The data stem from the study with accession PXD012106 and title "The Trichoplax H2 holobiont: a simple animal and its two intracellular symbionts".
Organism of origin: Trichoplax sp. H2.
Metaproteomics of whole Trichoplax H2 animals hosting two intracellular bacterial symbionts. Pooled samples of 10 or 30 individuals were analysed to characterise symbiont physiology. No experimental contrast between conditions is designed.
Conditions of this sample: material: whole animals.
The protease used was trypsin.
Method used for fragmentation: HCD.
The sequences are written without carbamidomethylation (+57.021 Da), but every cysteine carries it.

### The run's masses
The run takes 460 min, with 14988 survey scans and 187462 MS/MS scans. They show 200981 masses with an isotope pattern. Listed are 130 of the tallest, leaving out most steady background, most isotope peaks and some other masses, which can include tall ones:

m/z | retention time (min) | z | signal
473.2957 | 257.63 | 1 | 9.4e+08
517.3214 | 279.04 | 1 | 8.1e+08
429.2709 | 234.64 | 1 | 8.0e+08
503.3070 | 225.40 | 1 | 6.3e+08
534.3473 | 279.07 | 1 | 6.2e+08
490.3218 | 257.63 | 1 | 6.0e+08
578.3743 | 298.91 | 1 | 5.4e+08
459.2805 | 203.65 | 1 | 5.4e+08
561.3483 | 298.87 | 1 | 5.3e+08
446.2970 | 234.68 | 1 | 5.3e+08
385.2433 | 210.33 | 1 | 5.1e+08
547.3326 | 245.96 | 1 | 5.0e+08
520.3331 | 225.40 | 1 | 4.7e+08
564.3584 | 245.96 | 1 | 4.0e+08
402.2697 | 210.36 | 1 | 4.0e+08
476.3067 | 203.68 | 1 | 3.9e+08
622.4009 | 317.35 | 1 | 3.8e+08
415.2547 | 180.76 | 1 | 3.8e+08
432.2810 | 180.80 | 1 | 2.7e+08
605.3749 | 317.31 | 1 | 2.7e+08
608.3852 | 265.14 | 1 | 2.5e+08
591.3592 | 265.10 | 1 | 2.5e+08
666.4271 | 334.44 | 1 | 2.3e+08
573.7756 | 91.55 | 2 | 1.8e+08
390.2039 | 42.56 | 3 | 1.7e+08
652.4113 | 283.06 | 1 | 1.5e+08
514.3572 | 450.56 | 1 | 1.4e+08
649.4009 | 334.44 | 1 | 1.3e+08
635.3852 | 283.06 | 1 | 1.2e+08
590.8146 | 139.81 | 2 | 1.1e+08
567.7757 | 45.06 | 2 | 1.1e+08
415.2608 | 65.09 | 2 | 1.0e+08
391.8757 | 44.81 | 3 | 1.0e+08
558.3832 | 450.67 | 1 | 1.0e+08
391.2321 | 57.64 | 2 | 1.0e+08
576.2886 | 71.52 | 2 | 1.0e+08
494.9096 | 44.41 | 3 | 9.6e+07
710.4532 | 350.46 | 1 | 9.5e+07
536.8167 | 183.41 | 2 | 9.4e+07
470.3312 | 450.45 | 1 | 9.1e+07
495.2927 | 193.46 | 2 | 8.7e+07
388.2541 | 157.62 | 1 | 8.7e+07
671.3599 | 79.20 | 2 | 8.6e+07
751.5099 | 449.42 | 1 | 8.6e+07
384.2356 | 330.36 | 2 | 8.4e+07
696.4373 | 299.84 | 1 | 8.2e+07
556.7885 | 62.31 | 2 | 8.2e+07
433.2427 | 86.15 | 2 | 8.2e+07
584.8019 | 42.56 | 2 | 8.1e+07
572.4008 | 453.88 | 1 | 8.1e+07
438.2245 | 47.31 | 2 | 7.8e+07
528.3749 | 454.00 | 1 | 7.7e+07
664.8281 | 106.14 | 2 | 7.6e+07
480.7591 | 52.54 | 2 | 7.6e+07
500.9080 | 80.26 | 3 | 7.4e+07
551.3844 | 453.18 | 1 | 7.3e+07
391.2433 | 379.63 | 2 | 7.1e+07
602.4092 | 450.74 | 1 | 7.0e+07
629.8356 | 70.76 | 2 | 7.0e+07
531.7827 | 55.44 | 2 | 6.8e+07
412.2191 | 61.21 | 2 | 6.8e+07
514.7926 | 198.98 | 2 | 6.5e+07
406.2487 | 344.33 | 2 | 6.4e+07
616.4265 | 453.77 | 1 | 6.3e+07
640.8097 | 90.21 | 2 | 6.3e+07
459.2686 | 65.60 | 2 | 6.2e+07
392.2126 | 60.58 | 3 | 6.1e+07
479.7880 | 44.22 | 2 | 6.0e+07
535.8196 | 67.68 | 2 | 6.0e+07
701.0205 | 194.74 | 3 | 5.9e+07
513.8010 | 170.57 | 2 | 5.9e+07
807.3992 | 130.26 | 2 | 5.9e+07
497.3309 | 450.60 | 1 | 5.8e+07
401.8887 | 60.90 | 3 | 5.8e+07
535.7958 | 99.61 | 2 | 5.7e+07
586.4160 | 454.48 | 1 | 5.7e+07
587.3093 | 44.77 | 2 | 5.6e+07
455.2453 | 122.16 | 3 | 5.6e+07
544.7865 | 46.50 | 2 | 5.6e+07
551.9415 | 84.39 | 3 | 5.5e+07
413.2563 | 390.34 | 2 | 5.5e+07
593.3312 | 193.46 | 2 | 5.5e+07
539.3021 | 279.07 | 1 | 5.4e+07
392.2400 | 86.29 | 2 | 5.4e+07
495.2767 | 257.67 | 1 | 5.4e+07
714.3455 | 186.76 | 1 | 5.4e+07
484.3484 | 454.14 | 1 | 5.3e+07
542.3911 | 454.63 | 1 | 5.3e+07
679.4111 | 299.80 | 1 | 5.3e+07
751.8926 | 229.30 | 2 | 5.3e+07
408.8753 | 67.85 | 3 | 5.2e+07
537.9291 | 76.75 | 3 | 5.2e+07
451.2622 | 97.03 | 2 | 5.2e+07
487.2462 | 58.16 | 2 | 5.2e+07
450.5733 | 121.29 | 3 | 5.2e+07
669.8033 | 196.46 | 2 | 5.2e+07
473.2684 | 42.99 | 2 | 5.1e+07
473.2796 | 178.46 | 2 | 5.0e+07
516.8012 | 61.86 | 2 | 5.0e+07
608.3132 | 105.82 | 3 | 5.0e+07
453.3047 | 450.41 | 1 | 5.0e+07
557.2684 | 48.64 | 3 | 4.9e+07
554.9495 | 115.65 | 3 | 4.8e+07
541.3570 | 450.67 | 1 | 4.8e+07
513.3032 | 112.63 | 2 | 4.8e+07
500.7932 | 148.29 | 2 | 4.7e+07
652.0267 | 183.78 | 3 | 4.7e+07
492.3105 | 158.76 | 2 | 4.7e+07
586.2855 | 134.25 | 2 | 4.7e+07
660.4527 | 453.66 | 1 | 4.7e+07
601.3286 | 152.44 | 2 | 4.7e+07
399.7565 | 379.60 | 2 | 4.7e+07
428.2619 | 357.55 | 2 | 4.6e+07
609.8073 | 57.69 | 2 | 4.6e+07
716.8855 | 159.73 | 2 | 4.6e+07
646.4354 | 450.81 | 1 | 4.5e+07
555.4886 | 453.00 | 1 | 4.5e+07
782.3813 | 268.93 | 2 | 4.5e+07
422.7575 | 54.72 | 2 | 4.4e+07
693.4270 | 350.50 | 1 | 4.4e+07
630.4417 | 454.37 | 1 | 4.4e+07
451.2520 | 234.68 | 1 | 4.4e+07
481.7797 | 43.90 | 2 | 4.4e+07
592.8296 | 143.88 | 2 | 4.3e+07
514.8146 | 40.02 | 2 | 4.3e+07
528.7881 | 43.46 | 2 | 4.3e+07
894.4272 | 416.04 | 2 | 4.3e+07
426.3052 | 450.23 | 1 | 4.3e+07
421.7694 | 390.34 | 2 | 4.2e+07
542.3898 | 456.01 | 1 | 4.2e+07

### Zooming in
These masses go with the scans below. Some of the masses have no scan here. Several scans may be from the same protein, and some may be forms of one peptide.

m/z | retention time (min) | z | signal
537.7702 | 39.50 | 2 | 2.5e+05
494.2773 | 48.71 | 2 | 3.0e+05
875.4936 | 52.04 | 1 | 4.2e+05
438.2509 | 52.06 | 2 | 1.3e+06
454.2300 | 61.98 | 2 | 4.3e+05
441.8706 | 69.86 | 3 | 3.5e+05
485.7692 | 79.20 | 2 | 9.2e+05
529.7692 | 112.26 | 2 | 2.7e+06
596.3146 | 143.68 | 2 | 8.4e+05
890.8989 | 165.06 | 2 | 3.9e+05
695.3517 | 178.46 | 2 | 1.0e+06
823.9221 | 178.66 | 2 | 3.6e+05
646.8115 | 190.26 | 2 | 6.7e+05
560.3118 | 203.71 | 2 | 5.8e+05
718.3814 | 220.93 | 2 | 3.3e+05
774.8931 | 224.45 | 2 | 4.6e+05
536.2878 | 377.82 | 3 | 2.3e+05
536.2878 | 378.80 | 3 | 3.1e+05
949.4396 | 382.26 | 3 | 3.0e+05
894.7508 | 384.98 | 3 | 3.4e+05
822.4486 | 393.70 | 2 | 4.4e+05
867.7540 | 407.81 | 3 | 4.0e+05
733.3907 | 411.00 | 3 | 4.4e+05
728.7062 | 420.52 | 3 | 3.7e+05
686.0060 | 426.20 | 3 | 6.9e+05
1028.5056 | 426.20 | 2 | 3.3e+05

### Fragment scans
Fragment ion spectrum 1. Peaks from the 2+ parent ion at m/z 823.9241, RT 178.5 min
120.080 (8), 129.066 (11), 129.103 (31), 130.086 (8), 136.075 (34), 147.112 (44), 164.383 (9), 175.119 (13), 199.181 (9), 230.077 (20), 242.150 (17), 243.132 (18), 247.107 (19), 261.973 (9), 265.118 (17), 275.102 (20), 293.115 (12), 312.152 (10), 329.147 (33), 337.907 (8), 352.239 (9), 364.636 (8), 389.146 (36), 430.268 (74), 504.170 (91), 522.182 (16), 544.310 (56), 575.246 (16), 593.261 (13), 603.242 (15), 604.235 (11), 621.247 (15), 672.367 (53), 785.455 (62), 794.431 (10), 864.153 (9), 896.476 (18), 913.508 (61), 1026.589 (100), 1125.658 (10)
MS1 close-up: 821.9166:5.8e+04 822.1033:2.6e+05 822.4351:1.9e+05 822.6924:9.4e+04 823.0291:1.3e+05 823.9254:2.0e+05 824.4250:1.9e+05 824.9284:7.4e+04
Call: EYNDVIQIQNPSVK
Reliability: very high
Close rivals: none close
Protein: Uncharacterized protein (TRIADDRAFT_14791, B3RU08, Trichoplax adhaerens)
Ion assignments:
- y1, 147.112
- y4, 430.268
- y5, 544.310
- y6, 672.367
- y7, 785.455
- y8, 913.508
- y9, 1026.589
- y10, 1125.658
- b2, 293.115
- b4, 522.182
- b5, 621.247
- y1-H2O, 129.103
- y1-NH3, 130.086
- y8-NH3, 896.476
- b2-H2O, 275.102
- b3-H2O, 389.146
- b4-H2O, 504.170
- b5-H2O, 603.242
- b5-NH3, 604.235
- a2, 265.118
- int. ND, 230.077
- int. IQ, 242.150
- int. NDV, 329.147
- imm Y, 136.075

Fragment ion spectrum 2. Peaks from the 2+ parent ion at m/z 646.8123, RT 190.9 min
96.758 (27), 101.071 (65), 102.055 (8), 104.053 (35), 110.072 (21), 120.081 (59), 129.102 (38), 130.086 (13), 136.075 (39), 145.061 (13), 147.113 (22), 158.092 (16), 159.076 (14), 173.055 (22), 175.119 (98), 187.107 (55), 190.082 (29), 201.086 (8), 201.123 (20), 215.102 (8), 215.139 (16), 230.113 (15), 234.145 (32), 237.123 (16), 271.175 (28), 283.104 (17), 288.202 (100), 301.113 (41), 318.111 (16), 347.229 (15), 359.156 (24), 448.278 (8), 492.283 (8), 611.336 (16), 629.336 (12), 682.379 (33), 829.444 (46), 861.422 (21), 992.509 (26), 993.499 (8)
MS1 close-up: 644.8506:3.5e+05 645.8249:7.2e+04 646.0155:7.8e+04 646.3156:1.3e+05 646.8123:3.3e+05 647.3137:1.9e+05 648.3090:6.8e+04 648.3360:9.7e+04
Call: DGQYFAYTLSK
Reliability: very high
Close rivals: none close
Protein: Prolyl endopeptidase (TRIADDRAFT_37989, B3S212, Trichoplax adhaerens)
Ion assignments:
- y1, 147.113
- y2, 234.145
- y3, 347.229
- y4, 448.278
- y5, 611.336
- y6, 682.379
- y7, 829.444
- y8, 992.509
- b2, 173.055
- b3, 301.113
- y1-H2O, 129.102
- y1-NH3, 130.086
- b3-H2O, 283.104
- a2, 145.061
- imm Q, 101.071
- imm F, 120.081
- imm Y, 136.075

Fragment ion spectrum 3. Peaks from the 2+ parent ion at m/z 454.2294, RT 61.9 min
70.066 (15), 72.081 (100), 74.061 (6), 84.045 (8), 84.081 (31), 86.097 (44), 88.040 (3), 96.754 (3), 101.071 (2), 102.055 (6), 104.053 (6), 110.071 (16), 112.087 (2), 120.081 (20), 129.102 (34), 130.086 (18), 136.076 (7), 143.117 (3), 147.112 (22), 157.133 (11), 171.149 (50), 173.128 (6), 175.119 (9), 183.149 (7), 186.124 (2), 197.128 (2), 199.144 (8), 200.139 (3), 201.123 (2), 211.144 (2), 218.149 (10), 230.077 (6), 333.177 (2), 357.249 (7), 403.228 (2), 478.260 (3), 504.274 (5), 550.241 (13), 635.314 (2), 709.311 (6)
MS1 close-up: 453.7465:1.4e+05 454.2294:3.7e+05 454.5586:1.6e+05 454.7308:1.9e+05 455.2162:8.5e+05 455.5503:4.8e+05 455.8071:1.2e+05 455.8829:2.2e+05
Call: VVDNFDAK
Reliability: very high
Close rivals: none close
Protein: Prolyl endopeptidase (TRIADDRAFT_37989, B3S212, Trichoplax adhaerens)
Ion assignments:
- y1, 147.112
- y2, 218.149
- y3, 333.177
- y6, 709.311
- b2, 199.144
- y1-H2O, 129.102
- y1-NH3, 130.086
- y2-H2O, 200.139
- y2-NH3, 201.123
- a2, 171.149
- int. DN, 230.077
- imm V, 72.081
- imm K-NH3, 84.081
- imm D, 88.040
- imm F, 120.081

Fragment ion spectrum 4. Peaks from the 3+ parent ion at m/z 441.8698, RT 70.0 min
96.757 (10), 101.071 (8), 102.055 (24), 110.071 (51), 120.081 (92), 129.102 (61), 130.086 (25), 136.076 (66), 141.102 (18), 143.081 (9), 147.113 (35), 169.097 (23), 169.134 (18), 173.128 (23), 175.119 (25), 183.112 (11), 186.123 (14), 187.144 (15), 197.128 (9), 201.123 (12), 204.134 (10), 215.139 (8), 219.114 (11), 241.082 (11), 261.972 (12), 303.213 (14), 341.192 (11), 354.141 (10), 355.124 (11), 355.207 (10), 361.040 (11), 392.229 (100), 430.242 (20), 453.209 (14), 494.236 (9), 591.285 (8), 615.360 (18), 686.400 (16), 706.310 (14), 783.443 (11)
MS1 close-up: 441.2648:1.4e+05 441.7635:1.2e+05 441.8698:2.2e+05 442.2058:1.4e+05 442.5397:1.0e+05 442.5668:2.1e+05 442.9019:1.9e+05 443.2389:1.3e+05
Call: QENVFDSYHGK
Reliability: very high
Close rivals: none close
Protein: Prolyl endopeptidase (TRIADDRAFT_37989, B3S212, Trichoplax adhaerens)
Ion assignments:
- y1, 147.113
- y2, 204.134
- y3, 341.192
- y5, 591.285
- y6, 706.310
- y1-H2O, 129.102
- y1-NH3, 130.086
- y2-H2O, 186.123
- b2-NH3, 241.082
- b3-H2O, 354.141
- b3-NH3, 355.124
- b4-H2O, 453.209
- a1, 101.071
- imm E, 102.055
- imm H, 110.071
- imm F, 120.081
- imm Y, 136.076

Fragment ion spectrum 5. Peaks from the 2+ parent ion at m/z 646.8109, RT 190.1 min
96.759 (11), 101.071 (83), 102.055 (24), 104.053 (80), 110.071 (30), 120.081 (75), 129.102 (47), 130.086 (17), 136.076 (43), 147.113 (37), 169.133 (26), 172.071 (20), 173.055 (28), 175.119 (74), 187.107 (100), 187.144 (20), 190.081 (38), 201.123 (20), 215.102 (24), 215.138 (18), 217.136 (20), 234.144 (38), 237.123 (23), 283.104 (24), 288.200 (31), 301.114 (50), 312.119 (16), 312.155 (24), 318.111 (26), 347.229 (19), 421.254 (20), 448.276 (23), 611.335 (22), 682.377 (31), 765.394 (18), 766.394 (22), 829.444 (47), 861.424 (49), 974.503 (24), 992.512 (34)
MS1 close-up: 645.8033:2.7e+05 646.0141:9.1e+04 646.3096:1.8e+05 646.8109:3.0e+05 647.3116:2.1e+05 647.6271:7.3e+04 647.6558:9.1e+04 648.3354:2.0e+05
Same precursor as scan 2. The peaks in common include that scan's y1, y2, y3, y4, y5, y6, y7 and y8.
Call: DGQYFAYTLSK
Reliability: very high
Close rivals: none close
Protein: Prolyl endopeptidase (TRIADDRAFT_37989, B3S212, Trichoplax adhaerens)
Ion assignments:
- y1, 147.113
- y2, 234.144
- y3, 347.229
- y4, 448.276
- y5, 611.335
- y6, 682.377
- y7, 829.444
- y8, 992.512
- b2, 173.055
- b3, 301.114
- y1-H2O, 129.102
- y1-NH3, 130.086
- y8-H2O, 974.503
- b3-H2O, 283.104
- imm Q, 101.071
- imm F, 120.081
- imm Y, 136.076

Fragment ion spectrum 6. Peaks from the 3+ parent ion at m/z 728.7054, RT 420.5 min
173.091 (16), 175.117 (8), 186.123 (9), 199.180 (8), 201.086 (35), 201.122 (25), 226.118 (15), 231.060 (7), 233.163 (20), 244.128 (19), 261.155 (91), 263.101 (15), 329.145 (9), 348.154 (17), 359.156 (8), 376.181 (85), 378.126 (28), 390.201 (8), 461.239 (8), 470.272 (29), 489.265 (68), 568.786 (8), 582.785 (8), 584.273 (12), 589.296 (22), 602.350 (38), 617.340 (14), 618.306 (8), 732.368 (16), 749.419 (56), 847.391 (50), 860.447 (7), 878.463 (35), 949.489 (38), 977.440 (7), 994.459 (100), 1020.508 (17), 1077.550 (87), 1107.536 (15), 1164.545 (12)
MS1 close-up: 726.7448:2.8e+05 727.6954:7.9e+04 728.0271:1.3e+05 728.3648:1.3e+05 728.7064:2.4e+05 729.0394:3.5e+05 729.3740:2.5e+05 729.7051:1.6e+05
Call: KQNVFDDFIGAAEFLIDNK
Reliability: very high
Close rivals: none close
Protein: Prolyl endopeptidase (TRIADDRAFT_37989, B3S212, Trichoplax adhaerens)
Ion assignments:
- y2, 261.155
- y3, 376.181
- y4, 489.265
- y5, 602.350
- y6, 749.419
- y7, 878.463
- y8, 949.489
- y10, 1077.550
- b4, 470.272
- b5, 617.340
- b6, 732.368
- b7, 847.391
- b8, 994.459
- b9, 1107.536
- b10++, 582.785
- b11++, 618.306
- y2-NH3, 244.128
- y3-NH3, 359.156
- y7-H2O, 860.447
- b8-NH3, 977.440
- int. AE-CO, 173.091
- int. AE, 201.086
- int. DD, 231.060
- int. FD, 263.101
- int. GAAE, 329.145
- int. AEF, 348.154
- int. FDD, 378.126
- int. EFL, 390.201
- int. AEFL, 461.239

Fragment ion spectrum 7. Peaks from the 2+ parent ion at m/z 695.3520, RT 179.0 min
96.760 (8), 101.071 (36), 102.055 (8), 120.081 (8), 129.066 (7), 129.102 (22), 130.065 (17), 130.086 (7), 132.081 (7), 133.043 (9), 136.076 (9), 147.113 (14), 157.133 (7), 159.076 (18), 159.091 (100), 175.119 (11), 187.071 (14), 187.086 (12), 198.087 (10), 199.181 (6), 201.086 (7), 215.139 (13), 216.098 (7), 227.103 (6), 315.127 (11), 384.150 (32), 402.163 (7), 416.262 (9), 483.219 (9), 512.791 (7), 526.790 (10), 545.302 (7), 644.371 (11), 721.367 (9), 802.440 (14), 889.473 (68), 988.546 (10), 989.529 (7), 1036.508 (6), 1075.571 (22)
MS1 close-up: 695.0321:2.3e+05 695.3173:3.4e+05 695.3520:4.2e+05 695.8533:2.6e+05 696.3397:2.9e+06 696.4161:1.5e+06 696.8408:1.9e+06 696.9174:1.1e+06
Call: DAQSVSSAVEAAVR
Reliability: very high
Close rivals: none close
Protein: Hydroxysteroid dehydrogenase-like protein 2 (TRIADDRAFT_58889, B3S3Y5, Trichoplax adhaerens)
Ion assignments:
- y1, 175.119
- y4, 416.262
- y5, 545.302
- y6, 644.371
- y8, 802.440
- y9, 889.473
- y10, 988.546
- y11, 1075.571
- b2, 187.071
- b3, 315.127
- b4, 402.163
- b4-H2O, 384.150
- b5-H2O, 483.219
- a2, 159.076
- int. QS-H2O, 198.087
- int. EA, 201.086
- int. QS, 216.098
- imm Q, 101.071
- imm E, 102.055

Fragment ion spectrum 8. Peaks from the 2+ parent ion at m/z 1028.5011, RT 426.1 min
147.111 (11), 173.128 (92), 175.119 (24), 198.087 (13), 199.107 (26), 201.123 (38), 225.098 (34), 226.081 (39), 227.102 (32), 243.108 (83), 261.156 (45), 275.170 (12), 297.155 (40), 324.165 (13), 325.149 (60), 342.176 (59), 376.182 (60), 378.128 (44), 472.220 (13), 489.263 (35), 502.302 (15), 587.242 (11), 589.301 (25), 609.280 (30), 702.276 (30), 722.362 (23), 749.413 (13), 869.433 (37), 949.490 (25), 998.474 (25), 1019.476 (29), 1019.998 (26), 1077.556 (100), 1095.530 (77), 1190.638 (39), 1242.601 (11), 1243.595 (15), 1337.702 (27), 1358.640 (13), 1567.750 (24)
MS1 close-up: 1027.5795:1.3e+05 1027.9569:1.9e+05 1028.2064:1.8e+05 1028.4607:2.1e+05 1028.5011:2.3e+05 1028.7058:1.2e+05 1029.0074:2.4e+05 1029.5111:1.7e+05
Compared with scan 6, the neutral mass is about 128.11 Da lighter. Shared peaks include that scan's y2, y3, y4, y6, y8 and y10.
Call: QNVFDDFIGAAEFLIDNK
Reliability: very high
Close rivals: none close
Protein: Prolyl endopeptidase (TRIADDRAFT_37989, B3S212, Trichoplax adhaerens)
Ion assignments:
- y1, 147.111
- y2, 261.156
- y3, 376.182
- y4, 489.263
- y6, 749.413
- y8, 949.490
- y10, 1077.556
- y11, 1190.638
- y12, 1337.702
- b2, 243.108
- b3, 342.176
- b14, 1567.750
- b2-H2O, 225.098
- b2-NH3, 226.081
- b3-H2O, 324.165
- b3-NH3, 325.149
- b4-NH3, 472.220
- b5-NH3, 587.242
- b6-NH3, 702.276
- precursor-NH3++, 1019.998
- int. FDD, 378.128

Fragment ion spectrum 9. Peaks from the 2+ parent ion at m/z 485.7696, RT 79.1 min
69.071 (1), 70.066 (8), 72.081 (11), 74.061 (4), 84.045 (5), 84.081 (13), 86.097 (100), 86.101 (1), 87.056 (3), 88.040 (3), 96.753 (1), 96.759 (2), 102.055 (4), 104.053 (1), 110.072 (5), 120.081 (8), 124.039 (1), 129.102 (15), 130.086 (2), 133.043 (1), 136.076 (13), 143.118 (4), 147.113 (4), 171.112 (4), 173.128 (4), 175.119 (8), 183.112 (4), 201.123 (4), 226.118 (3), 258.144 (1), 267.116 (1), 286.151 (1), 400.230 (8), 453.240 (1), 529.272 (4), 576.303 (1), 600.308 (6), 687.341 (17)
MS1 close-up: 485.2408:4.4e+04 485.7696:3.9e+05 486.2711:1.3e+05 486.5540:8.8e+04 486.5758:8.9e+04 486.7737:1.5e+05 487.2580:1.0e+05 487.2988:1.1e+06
Call: LGISAEPQR
Reliability: very high
Close rivals: none close
Protein: cGMP-dependent protein kinase (TRIADDRAFT_30101, B3S658, Trichoplax adhaerens)
Ion assignments:
- y1, 175.119
- y3, 400.230
- y4, 529.272
- y5, 600.308
- y6, 687.341
- b2, 171.112
- y2-NH3, 286.151
- a2, 143.118
- int. IS-CO, 173.128
- int. IS-H2O, 183.112
- int. IS, 201.123
- int. PQ, 226.118
- int. GIS, 258.144
- imm P, 70.066
- imm E-H2O, 84.045
- imm L/I, 86.097
- imm E, 102.055

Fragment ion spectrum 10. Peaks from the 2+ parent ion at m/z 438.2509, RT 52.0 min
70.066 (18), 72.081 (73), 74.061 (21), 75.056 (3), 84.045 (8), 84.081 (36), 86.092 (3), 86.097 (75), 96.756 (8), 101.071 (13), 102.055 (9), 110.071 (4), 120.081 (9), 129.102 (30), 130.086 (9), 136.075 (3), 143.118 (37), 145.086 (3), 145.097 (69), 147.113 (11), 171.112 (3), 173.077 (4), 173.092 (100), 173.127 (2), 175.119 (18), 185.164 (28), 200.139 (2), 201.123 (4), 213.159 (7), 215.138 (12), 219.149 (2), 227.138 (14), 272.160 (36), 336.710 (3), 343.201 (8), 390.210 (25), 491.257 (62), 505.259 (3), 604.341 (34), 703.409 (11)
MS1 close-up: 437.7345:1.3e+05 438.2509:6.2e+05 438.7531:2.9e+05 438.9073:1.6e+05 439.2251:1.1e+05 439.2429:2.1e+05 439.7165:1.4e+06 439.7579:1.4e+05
Call: TAVITGASR
Reliability: very high
Close rivals: none close
Protein: Hydroxysteroid dehydrogenase-like protein 2 (TRIADDRAFT_58889, B3S3Y5, Trichoplax adhaerens)
Ion assignments:
- y1, 175.119
- y4, 390.210
- y5, 491.257
- y6, 604.341
- y7, 703.409
- b2, 173.092
- b3, 272.160
- y7-H2O++, 343.201
- a1, 74.061
- a2, 145.097
- int. AV-CO, 143.118
- int. AV, 171.112
- int. VI-CO, 185.164
- int. VI, 213.159
- int. IT, 215.138
- imm V, 72.081
- imm L/I, 86.097

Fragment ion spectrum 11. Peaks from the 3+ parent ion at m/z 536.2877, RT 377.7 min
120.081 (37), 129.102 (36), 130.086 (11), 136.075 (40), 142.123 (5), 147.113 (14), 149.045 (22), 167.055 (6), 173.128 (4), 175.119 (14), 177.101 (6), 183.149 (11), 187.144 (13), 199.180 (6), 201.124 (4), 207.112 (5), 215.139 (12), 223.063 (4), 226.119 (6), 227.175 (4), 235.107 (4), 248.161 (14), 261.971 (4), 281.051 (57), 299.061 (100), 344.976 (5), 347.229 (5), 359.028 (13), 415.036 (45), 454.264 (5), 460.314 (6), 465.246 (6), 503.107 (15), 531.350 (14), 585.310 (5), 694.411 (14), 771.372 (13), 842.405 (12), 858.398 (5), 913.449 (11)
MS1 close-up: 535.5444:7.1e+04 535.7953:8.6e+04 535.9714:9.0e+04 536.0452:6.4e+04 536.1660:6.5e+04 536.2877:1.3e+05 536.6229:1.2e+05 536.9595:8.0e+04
Call: KPDIMADAAYAIVTK
Reliability: very high
Close rivals: none close
Protein: Hydroxysteroid dehydrogenase-like protein 2 (TRIADDRAFT_58889, B3S3Y5, Trichoplax adhaerens)
Ion assignments:
- y1, 147.113
- y2, 248.161
- y3, 347.229
- y4, 460.314
- y5, 531.350
- y6, 694.411
- b4, 454.264
- b5, 585.310
- b7, 771.372
- b8, 842.405
- b9, 913.449
- y1-H2O, 129.102
- y1-NH3, 130.086
- imm Y, 136.075

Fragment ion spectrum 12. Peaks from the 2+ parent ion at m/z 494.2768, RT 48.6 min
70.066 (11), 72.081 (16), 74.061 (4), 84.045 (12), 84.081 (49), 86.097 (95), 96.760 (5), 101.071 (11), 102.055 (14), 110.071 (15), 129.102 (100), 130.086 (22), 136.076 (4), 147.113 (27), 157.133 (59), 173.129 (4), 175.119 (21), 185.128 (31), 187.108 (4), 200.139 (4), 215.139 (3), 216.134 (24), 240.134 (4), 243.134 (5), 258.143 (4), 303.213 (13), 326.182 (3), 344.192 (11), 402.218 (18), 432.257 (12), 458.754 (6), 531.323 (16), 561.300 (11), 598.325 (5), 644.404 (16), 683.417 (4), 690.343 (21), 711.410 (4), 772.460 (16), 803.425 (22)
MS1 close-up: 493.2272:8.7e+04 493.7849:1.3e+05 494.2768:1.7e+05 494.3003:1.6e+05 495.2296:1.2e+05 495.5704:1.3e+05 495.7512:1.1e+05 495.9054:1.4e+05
Call: ALLEEEKR
Reliability: very high
Close rivals: none close
Protein: cGMP-dependent protein kinase (TRIADDRAFT_30101, B3S658, Trichoplax adhaerens)
Ion assignments:
- y1, 175.119
- y2, 303.213
- y3, 432.257
- y4, 561.300
- y5, 690.343
- y6, 803.425
- y6++, 402.218
- y7++, 458.754
- b2, 185.128
- a2, 157.133
- int. LE-CO, 215.139
- int. EK-H2O, 240.134
- int. LE, 243.134
- int. EK, 258.143
- imm E-H2O, 84.045
- imm K-NH3, 84.081
- imm L/I, 86.097
- imm E, 102.055

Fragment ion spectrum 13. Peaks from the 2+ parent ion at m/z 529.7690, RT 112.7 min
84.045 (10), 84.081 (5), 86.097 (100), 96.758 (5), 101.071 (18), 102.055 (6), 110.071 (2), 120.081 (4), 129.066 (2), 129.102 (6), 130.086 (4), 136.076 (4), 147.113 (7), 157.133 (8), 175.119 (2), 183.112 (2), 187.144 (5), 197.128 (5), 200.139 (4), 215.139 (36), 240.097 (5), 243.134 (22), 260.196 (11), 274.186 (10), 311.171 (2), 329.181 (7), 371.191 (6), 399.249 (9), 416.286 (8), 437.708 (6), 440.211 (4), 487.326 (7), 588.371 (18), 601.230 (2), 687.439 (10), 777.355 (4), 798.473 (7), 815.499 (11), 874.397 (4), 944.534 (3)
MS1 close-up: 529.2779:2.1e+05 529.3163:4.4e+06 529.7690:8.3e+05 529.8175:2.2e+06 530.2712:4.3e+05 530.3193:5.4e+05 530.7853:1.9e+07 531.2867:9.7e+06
Call: ALPCEVDVR
Reliability: very high
Close rivals: none close
Protein: Hydroxysteroid dehydrogenase-like protein 2 (TRIADDRAFT_58889, B3S3Y5, Trichoplax adhaerens)
Ion assignments:
- y1, 175.119
- y2, 274.186
- y6, 777.355
- y7++, 437.708
- a2, 157.133
- int. PCEVD, 601.230
- imm E-H2O, 84.045
- imm L/I, 86.097
- imm E, 102.055
Probable second peptide in the scan: IEQVTAGVIK, charge 2, m/z 529.32; its peaks: y1 147.113, b2 243.134, y2 260.196, b3 371.191, y4 416.286, y5 487.326, y6 588.371, y7 687.439, y8 815.499, y9 944.534

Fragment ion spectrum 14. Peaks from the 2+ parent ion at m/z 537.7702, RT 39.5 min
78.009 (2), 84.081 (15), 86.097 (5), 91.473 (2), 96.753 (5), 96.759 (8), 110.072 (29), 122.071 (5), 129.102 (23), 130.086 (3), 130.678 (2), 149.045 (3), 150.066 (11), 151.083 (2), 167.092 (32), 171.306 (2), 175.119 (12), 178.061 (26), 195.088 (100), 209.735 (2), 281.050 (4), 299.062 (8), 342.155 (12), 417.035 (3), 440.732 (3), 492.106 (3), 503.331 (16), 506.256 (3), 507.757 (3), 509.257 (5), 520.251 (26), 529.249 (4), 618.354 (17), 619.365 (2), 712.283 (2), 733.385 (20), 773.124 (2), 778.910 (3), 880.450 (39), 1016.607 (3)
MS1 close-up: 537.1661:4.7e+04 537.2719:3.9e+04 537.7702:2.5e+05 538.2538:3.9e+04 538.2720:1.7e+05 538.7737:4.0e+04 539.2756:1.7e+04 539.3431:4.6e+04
Call: GHFDDKVTR
Reliability: very high
Close rivals: none close
Protein: cGMP-dependent protein kinase (TRIADDRAFT_30101, B3S658, Trichoplax adhaerens)
Ion assignments:
- y1, 175.119
- y4, 503.331
- y5, 618.354
- y6, 733.385
- y7, 880.450
- y7++, 440.732
- y8++, 509.257
- b2, 195.088
- b3, 342.155
- a2, 167.092
- precursor-NH3++, 529.249
- imm K-NH3, 84.081
- imm H, 110.072

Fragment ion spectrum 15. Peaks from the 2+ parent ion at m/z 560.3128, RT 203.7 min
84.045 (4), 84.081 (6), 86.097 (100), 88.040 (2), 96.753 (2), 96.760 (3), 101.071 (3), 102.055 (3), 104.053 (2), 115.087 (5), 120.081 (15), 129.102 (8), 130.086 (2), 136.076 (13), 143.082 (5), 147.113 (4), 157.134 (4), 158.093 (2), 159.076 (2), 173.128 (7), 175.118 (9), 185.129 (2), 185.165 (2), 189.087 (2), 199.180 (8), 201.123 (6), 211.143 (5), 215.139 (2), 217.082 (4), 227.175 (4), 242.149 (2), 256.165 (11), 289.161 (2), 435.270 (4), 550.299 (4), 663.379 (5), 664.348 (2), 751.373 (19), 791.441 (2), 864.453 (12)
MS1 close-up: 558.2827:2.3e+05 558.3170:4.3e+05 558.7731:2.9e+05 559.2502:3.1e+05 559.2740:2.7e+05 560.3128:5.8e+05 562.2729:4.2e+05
Call: AAILSNDFLR
Reliability: very high
Close rivals: none close
Protein: cGMP-dependent protein kinase (TRIADDRAFT_30101, B3S658, Trichoplax adhaerens)
Ion assignments:
- y1, 175.118
- y3, 435.270
- y4, 550.299
- y5, 664.348
- y6, 751.373
- y7, 864.453
- b2, 143.082
- b3, 256.165
- y1-NH3, 158.093
- a2, 115.087
- int. AI-CO, 157.134
- int. LS-CO, 173.128
- int. AI, 185.129
- int. IL-CO, 199.180
- int. LS, 201.123
- int. IL, 227.175
- imm L/I, 86.097
- imm D, 88.040
- imm F, 120.081

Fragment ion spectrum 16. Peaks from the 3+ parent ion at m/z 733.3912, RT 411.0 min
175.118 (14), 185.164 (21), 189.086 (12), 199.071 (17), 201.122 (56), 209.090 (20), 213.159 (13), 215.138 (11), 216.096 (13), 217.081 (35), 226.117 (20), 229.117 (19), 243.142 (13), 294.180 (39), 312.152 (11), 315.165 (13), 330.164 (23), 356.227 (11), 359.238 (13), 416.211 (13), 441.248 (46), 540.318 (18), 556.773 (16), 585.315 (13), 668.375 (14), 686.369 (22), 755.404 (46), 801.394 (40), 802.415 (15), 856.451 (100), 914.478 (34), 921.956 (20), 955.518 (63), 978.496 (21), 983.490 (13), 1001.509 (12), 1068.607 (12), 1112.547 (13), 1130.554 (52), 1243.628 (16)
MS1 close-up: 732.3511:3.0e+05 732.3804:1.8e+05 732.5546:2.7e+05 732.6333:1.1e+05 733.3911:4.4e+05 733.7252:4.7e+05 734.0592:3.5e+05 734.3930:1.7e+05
Call: TDLKDIDISELVTSQVFFK
Reliability: very high
Close rivals: none close
Protein: Prolyl endopeptidase (TRIADDRAFT_37989, B3S212, Trichoplax adhaerens)
Ion assignments:
- y2, 294.180
- y3, 441.248
- y4, 540.318
- y5, 668.375
- y6, 755.404
- y7, 856.451
- y8, 955.518
- y9, 1068.607
- b2, 217.081
- b3, 330.164
- b6, 686.369
- b7, 801.394
- b8, 914.478
- b9, 1001.509
- b10, 1130.554
- b11, 1243.628
- b2-H2O, 199.071
- b3-H2O, 312.152
- b9-H2O, 983.490
- b10-H2O, 1112.547
- b10-H2O++, 556.773
- a2, 189.086
- int. LV-CO, 185.164
- int. IS, 201.122
- int. LV, 213.159
- int. SQ, 216.096
- int. DL, 229.117
- int. SQV, 315.165
- int. VTSQ, 416.211

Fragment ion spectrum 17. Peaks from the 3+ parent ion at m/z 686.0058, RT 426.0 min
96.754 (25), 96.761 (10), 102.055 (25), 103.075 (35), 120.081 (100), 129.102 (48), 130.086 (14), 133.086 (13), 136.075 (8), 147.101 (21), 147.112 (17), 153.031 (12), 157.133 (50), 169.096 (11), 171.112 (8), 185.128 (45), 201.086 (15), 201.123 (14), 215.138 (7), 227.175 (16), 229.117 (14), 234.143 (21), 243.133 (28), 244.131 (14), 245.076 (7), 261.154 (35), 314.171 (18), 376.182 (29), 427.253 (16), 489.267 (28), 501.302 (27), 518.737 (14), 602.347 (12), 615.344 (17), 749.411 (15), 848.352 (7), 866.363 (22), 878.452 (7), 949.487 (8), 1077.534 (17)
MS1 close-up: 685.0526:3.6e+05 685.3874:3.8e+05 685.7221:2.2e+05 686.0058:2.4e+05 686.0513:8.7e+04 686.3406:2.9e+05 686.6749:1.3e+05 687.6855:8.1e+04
Same neutral mass as scan 8, in a different charge state and at about the same time. The peaks in common include scan 8's y1, y2, y3, y4, y6, y8 and y10.
Call: QNVFDDFIGAAEFLIDNK
Reliability: very high
Close rivals: none close
Protein: Prolyl endopeptidase (TRIADDRAFT_37989, B3S212, Trichoplax adhaerens)
Ion assignments:
- y1, 147.112
- y2, 261.154
- y3, 376.182
- y4, 489.267
- y5, 602.347
- y6, 749.411
- y7, 878.452
- y8, 949.487
- y10, 1077.534
- b7, 866.363
- y1-H2O, 129.102
- y1-NH3, 130.086
- y2-NH3, 244.131
- b7-H2O, 848.352
- imm E, 102.055
- imm F, 120.081

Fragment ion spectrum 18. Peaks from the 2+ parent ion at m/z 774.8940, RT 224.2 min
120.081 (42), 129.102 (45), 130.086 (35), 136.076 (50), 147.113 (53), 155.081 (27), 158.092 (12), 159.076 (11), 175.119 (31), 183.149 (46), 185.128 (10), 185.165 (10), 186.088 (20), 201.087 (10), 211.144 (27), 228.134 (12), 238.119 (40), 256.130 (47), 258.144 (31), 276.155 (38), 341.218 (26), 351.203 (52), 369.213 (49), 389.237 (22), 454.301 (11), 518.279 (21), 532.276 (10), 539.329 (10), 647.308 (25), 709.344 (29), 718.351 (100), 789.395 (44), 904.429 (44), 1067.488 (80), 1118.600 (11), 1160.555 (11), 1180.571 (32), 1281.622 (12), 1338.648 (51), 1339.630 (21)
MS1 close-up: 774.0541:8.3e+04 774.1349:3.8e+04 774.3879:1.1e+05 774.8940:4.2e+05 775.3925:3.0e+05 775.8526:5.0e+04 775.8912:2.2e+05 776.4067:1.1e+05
Call: LPGTIYDAAEEIEK
Reliability: very high
Close rivals: none close
Protein: Hydroxysteroid dehydrogenase-like protein 2 (TRIADDRAFT_58889, B3S3Y5, Trichoplax adhaerens)
Ion assignments:
- y1, 147.113
- y2, 276.155
- y3, 389.237
- y4, 518.279
- y6, 718.351
- y7, 789.395
- y8, 904.429
- y9, 1067.488
- y10, 1180.571
- y11, 1281.622
- y12, 1338.648
- b2, 211.144
- b4, 369.213
- b11, 1160.555
- y1-H2O, 129.102
- y1-NH3, 130.086
- y2-H2O, 258.144
- y13-H2O++, 709.344
- b4-H2O, 351.203
- a2, 183.149
- a4, 341.218
- int. PG, 155.081
- int. GT, 159.076
- int. AE, 201.087
- int. PGT-H2O, 238.119
- int. PGT, 256.130
- int. PGTIY, 532.276
- imm Y, 136.076

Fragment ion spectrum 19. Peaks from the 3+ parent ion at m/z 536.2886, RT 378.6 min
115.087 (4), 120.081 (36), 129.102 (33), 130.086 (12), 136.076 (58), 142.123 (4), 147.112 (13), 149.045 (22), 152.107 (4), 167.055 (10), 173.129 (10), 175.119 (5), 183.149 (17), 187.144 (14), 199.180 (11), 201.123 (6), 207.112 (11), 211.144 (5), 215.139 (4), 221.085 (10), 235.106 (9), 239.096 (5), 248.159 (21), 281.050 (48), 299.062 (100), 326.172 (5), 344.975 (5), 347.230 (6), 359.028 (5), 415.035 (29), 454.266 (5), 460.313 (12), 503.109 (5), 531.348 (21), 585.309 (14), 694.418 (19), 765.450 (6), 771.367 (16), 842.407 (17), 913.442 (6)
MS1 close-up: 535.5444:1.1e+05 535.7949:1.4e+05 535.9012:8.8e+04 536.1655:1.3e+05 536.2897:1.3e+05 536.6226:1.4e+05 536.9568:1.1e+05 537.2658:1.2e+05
The same precursor as scan 11. Shared peaks include scan 11's b8, b9, y1, y2, y3, y4, y5 and y6.
Call: KPDIMADAAYAIVTK
Reliability: very high
Close rivals: none close
Protein: Hydroxysteroid dehydrogenase-like protein 2 (TRIADDRAFT_58889, B3S3Y5, Trichoplax adhaerens)
Ion assignments:
- y1, 147.112
- y2, 248.159
- y3, 347.230
- y4, 460.313
- y5, 531.348
- y6, 694.418
- y7, 765.450
- b4, 454.266
- b5, 585.309
- b7, 771.367
- b8, 842.407
- b9, 913.442
- y1-H2O, 129.102
- y1-NH3, 130.086
- int. PDI, 326.172
- imm Y, 136.076

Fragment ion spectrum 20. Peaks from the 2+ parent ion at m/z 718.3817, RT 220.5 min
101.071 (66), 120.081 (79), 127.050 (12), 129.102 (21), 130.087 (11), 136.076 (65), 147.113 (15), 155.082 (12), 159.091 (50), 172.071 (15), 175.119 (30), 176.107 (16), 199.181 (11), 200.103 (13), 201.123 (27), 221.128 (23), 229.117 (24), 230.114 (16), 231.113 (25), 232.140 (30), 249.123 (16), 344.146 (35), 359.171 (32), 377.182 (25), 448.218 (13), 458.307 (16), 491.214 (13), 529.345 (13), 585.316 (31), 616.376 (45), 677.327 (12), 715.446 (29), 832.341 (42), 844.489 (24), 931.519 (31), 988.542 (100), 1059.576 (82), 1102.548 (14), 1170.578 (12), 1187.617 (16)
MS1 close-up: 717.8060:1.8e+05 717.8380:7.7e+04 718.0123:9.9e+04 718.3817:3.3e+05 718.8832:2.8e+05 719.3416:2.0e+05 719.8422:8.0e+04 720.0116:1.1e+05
Call: unassigned

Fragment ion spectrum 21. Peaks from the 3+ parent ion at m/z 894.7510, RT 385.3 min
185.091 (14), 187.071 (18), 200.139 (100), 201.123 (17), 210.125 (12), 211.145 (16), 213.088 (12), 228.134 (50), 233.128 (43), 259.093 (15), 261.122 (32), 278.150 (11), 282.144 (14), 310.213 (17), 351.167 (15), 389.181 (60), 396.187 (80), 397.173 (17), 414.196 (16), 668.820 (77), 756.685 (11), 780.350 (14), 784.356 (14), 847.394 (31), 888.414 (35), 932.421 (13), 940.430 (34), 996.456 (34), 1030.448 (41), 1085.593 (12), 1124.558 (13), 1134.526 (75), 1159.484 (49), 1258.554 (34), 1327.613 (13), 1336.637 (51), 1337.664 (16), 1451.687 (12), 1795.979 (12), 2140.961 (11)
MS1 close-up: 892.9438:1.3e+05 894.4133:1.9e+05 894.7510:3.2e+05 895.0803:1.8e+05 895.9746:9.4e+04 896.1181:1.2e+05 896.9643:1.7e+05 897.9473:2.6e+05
Call: QVADPYQWLEDPDSEETREFVK isolated at M+1
Reliability: high
Close rivals: none close
Protein: Prolyl endopeptidase (TRIADDRAFT_37989, B3S212, Trichoplax adhaerens)
Ion assignments:
- y9, 1124.558
- y11, 1336.637
- y11++, 668.820
- y14++, 847.394
- y15++, 940.430
- y18++, 1134.526
- b2, 228.134
- b4, 414.196
- b2-H2O, 210.125
- b3-NH3, 282.144
- b4-H2O, 396.187
- b4-NH3, 397.173
- b7-H2O, 784.356
- b11-H2O, 1327.613
- a2, 200.139
- precursor-H2O+++, 888.414
- int. DP-CO, 185.091
- int. AD, 187.071
- int. DP, 213.088
- int. PY-CO, 233.128
- int. EE, 259.093
- int. PY, 261.122
- int. PYQ, 389.181

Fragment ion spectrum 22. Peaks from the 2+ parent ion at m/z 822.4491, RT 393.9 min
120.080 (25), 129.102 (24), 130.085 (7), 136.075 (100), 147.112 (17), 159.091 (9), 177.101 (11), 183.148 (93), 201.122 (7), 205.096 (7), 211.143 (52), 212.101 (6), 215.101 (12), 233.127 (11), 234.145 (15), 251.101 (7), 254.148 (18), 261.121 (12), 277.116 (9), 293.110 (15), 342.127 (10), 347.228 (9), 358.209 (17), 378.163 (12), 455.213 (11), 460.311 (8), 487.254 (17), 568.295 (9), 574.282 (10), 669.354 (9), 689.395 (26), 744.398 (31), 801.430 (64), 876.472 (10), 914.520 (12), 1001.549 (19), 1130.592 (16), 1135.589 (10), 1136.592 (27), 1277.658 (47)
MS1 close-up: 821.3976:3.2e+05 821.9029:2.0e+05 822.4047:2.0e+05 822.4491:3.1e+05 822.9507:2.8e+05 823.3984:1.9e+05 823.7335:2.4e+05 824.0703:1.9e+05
Call: GVPIFESLPEDIISK
Reliability: very high
Close rivals: none close
Protein: cGMP-dependent protein kinase (TRIADDRAFT_30101, B3S658, Trichoplax adhaerens)
Ion assignments:
- y1, 147.112
- y2, 234.145
- y3, 347.228
- y4, 460.311
- y7, 801.430
- y8, 914.520
- y9, 1001.549
- y10, 1130.592
- y11, 1277.658
- y13++, 744.398
- b3, 254.148
- y1-NH3, 130.085
- a2, 129.102
- int. PED, 342.127
- int. PIF, 358.209
- int. LPED, 455.213
- int. PIFE, 487.254
- int. PEDII, 568.295
- int. PIFES, 574.282
- imm F, 120.080

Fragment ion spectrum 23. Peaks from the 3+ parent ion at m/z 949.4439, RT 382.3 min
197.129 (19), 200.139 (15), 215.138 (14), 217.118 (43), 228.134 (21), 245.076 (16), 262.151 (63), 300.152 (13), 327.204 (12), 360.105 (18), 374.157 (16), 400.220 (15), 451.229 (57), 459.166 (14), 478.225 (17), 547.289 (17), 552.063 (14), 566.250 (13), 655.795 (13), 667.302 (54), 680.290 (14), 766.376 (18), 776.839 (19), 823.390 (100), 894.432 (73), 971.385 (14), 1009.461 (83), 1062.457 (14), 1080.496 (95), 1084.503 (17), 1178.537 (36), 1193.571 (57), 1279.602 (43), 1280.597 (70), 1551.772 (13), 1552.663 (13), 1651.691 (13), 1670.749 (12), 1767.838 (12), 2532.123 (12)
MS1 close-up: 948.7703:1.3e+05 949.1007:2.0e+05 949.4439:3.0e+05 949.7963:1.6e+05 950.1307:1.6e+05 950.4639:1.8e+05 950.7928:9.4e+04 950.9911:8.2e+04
Call: KAAEFTGNCTIDEDVLADAGVTDFER isolated at M+2
Reliability: very high
Close rivals: none close
Protein: Hydroxysteroid dehydrogenase-like protein 2 (TRIADDRAFT_58889, B3S3Y5, Trichoplax adhaerens)
Ion assignments:
- y3, 451.229
- y4, 566.250
- y5, 667.302
- y6, 766.376
- y7, 823.390
- y8, 894.432
- y9, 1009.461
- b2, 200.139
- b4, 400.220
- b5, 547.289
- b10, 1080.496
- b11, 1193.571
- b14, 1552.663
- b14++, 776.839
- b10-H2O, 1062.457
- int. TI-H2O, 197.129
- int. TI, 215.138
- int. AGV, 228.134
- int. DE, 245.076
- int. DED, 360.105

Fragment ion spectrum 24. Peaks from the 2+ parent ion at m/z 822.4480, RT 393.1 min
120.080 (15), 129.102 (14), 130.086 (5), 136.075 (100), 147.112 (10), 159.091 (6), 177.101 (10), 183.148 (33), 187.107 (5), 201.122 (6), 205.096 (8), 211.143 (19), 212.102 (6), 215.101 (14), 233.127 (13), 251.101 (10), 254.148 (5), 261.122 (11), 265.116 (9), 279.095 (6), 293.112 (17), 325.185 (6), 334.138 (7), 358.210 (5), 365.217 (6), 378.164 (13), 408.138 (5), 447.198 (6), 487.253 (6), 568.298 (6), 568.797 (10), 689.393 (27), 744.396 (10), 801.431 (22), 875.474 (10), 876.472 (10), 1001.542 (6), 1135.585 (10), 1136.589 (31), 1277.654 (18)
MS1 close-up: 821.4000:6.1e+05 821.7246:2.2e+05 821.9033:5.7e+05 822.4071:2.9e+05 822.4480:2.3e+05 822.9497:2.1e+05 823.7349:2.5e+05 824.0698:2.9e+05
The same precursor as scan 22. Recurring here: that scan's b3, y1, y7, y9, y11 and y13++.
Call: GVPIFESLPEDIISK
Reliability: high
Close rivals: none close
Protein: cGMP-dependent protein kinase (TRIADDRAFT_30101, B3S658, Trichoplax adhaerens)
Ion assignments:
- y1, 147.112
- y7, 801.431
- y9, 1001.542
- y11, 1277.654
- y13++, 744.396
- b3, 254.148
- y1-NH3, 130.086
- a2, 129.102
- imm F, 120.080
Probable second peptide in the scan: VDYEPYWPNLFAK, charge 2, m/z 821.40; its peaks: b2 215.101, y3 365.217, b3 378.164, y6 689.393, y7 875.474, y9 1135.585

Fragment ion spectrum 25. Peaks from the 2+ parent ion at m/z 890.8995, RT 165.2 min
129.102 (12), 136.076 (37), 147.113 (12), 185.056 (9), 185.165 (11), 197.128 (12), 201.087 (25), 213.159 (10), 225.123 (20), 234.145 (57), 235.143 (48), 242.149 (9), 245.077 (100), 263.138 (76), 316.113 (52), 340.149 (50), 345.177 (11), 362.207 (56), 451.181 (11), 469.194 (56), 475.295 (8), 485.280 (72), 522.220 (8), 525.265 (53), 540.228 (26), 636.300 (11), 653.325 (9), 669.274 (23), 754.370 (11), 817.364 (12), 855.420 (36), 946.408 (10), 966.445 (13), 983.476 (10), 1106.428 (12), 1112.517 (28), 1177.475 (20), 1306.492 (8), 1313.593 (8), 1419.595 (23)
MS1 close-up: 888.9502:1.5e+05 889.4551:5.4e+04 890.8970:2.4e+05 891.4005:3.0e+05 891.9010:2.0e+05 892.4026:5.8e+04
Call: YVVLEACEGCDPVNR
Reliability: very high
Close rivals: none close
Protein: Prolyl endopeptidase (TRIADDRAFT_37989, B3S212, Trichoplax adhaerens)
Ion assignments:
- y4, 485.280
- y7, 817.364
- y8, 946.408
- y9, 1106.428
- y10, 1177.475
- y11, 1306.492
- y12, 1419.595
- b2, 263.138
- b3, 362.207
- b4, 475.295
- a2, 235.143
- imm Y, 136.076

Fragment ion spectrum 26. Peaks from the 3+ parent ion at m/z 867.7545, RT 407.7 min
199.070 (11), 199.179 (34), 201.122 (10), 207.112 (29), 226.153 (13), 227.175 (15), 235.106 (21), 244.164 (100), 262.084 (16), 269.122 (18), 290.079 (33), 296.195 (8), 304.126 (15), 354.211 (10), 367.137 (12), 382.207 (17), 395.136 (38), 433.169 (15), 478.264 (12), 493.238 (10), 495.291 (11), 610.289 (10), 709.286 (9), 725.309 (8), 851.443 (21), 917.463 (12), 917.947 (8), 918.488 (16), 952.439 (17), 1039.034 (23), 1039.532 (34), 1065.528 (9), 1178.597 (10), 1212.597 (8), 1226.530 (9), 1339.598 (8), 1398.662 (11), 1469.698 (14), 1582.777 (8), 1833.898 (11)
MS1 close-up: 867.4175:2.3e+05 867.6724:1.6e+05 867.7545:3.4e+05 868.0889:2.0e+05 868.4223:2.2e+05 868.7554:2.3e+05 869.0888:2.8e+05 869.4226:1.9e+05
Call: YACEPGNLLLADAFINIDHNDPK isolated at M+1
Reliability: very high
Close rivals: none close
Protein: Hydroxysteroid dehydrogenase-like protein 2 (TRIADDRAFT_58889, B3S3Y5, Trichoplax adhaerens)
Ion assignments:
- y2, 244.164
- y5, 610.289
- y6, 725.309
- y8, 952.439
- y9, 1065.528
- y10, 1212.597
- y12, 1398.662
- y13, 1469.698
- y14, 1582.777
- y19++, 1039.034
- b2, 235.106
- b3, 395.136
- y2-H2O, 226.153
- a2, 207.112
- a3, 367.137
- int. LL-CO, 199.179
- int. LL, 227.175
- int. CE-CO, 262.084
- int. PGN, 269.122
- int. CE, 290.079
- int. PGNL, 382.207
- int. PGNLL, 495.291
- y19++ iso1, 1039.532

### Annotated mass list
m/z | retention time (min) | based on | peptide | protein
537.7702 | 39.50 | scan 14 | GHFDDKVTR | cGMP-dependent protein kinase (B3S658)
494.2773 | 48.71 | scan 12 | ALLEEEKR | cGMP-dependent protein kinase (B3S658)
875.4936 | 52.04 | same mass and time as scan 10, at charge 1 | TAVITGASR | Hydroxysteroid dehydrogenase-like protein 2 (B3S3Y5)
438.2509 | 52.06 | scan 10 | TAVITGASR | Hydroxysteroid dehydrogenase-like protein 2 (B3S3Y5)
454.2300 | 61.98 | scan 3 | VVDNFDAK | Prolyl endopeptidase (B3S212)
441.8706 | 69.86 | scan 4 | QENVFDSYHGK | Prolyl endopeptidase (B3S212)
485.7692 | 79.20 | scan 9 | LGISAEPQR | cGMP-dependent protein kinase (B3S658)
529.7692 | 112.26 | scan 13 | ALPCEVDVR | Hydroxysteroid dehydrogenase-like protein 2 (B3S3Y5)
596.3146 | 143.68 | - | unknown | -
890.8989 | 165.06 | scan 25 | YVVLEACEGCDPVNR | Prolyl endopeptidase (B3S212)
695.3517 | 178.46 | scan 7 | DAQSVSSAVEAAVR | Hydroxysteroid dehydrogenase-like protein 2 (B3S3Y5)
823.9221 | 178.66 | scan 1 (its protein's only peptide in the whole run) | EYNDVIQIQNPSVK | Uncharacterized protein (B3RU08) (rests on one peptide)
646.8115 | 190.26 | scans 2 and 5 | DGQYFAYTLSK | Prolyl endopeptidase (B3S212)
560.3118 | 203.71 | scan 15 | AAILSNDFLR | cGMP-dependent protein kinase (B3S658)
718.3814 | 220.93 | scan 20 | unknown | -
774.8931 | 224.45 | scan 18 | LPGTIYDAAEEIEK | Hydroxysteroid dehydrogenase-like protein 2 (B3S3Y5)
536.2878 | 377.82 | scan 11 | KPDIMADAAYAIVTK | Hydroxysteroid dehydrogenase-like protein 2 (B3S3Y5)
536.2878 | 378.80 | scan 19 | KPDIMADAAYAIVTK | Hydroxysteroid dehydrogenase-like protein 2 (B3S3Y5)
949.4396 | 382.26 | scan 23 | KAAEFTGNCTIDEDVLADAGVTDFER isolated at M+2 | Hydroxysteroid dehydrogenase-like protein 2 (B3S3Y5)
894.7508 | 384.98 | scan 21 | QVADPYQWLEDPDSEETREFVK isolated at M+1 | Prolyl endopeptidase (B3S212)
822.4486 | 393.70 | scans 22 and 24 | GVPIFESLPEDIISK | cGMP-dependent protein kinase (B3S658)
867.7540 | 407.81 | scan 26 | YACEPGNLLLADAFINIDHNDPK isolated at M+1 | Hydroxysteroid dehydrogenase-like protein 2 (B3S3Y5)
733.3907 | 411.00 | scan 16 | TDLKDIDISELVTSQVFFK | Prolyl endopeptidase (B3S212)
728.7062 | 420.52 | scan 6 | KQNVFDDFIGAAEFLIDNK | Prolyl endopeptidase (B3S212)
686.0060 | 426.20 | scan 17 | QNVFDDFIGAAEFLIDNK | Prolyl endopeptidase (B3S212)
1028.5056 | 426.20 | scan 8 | QNVFDDFIGAAEFLIDNK | Prolyl endopeptidase (B3S212)

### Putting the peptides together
- Scans 2, 3, 4, 5, 6, 8, 16, 17, 21 and 25: 8 peptides of Prolyl endopeptidase (TRIADDRAFT_37989, B3S212, Trichoplax adhaerens). These scans cover residues 20-52, 143-153, 253-267, 289-296, 432-450 and 530-548 of its 723 residues.
- Scans 7, 10, 11, 13, 18, 19, 23 and 26: 7 peptides of Hydroxysteroid dehydrogenase-like protein 2 (TRIADDRAFT_58889, B3S3Y5, Trichoplax adhaerens). These scans cover residues 11-19, 49-62, 67-89 and 219-282 of its 298 residues.
- Scans 9, 12, 14, 15, 22 and 24: 5 peptides of cGMP-dependent protein kinase (TRIADDRAFT_30101, B3S658, Trichoplax adhaerens). These scans cover residues 61-69, 96-105, 231-245, 305-312 and 463-471 of its 680 residues.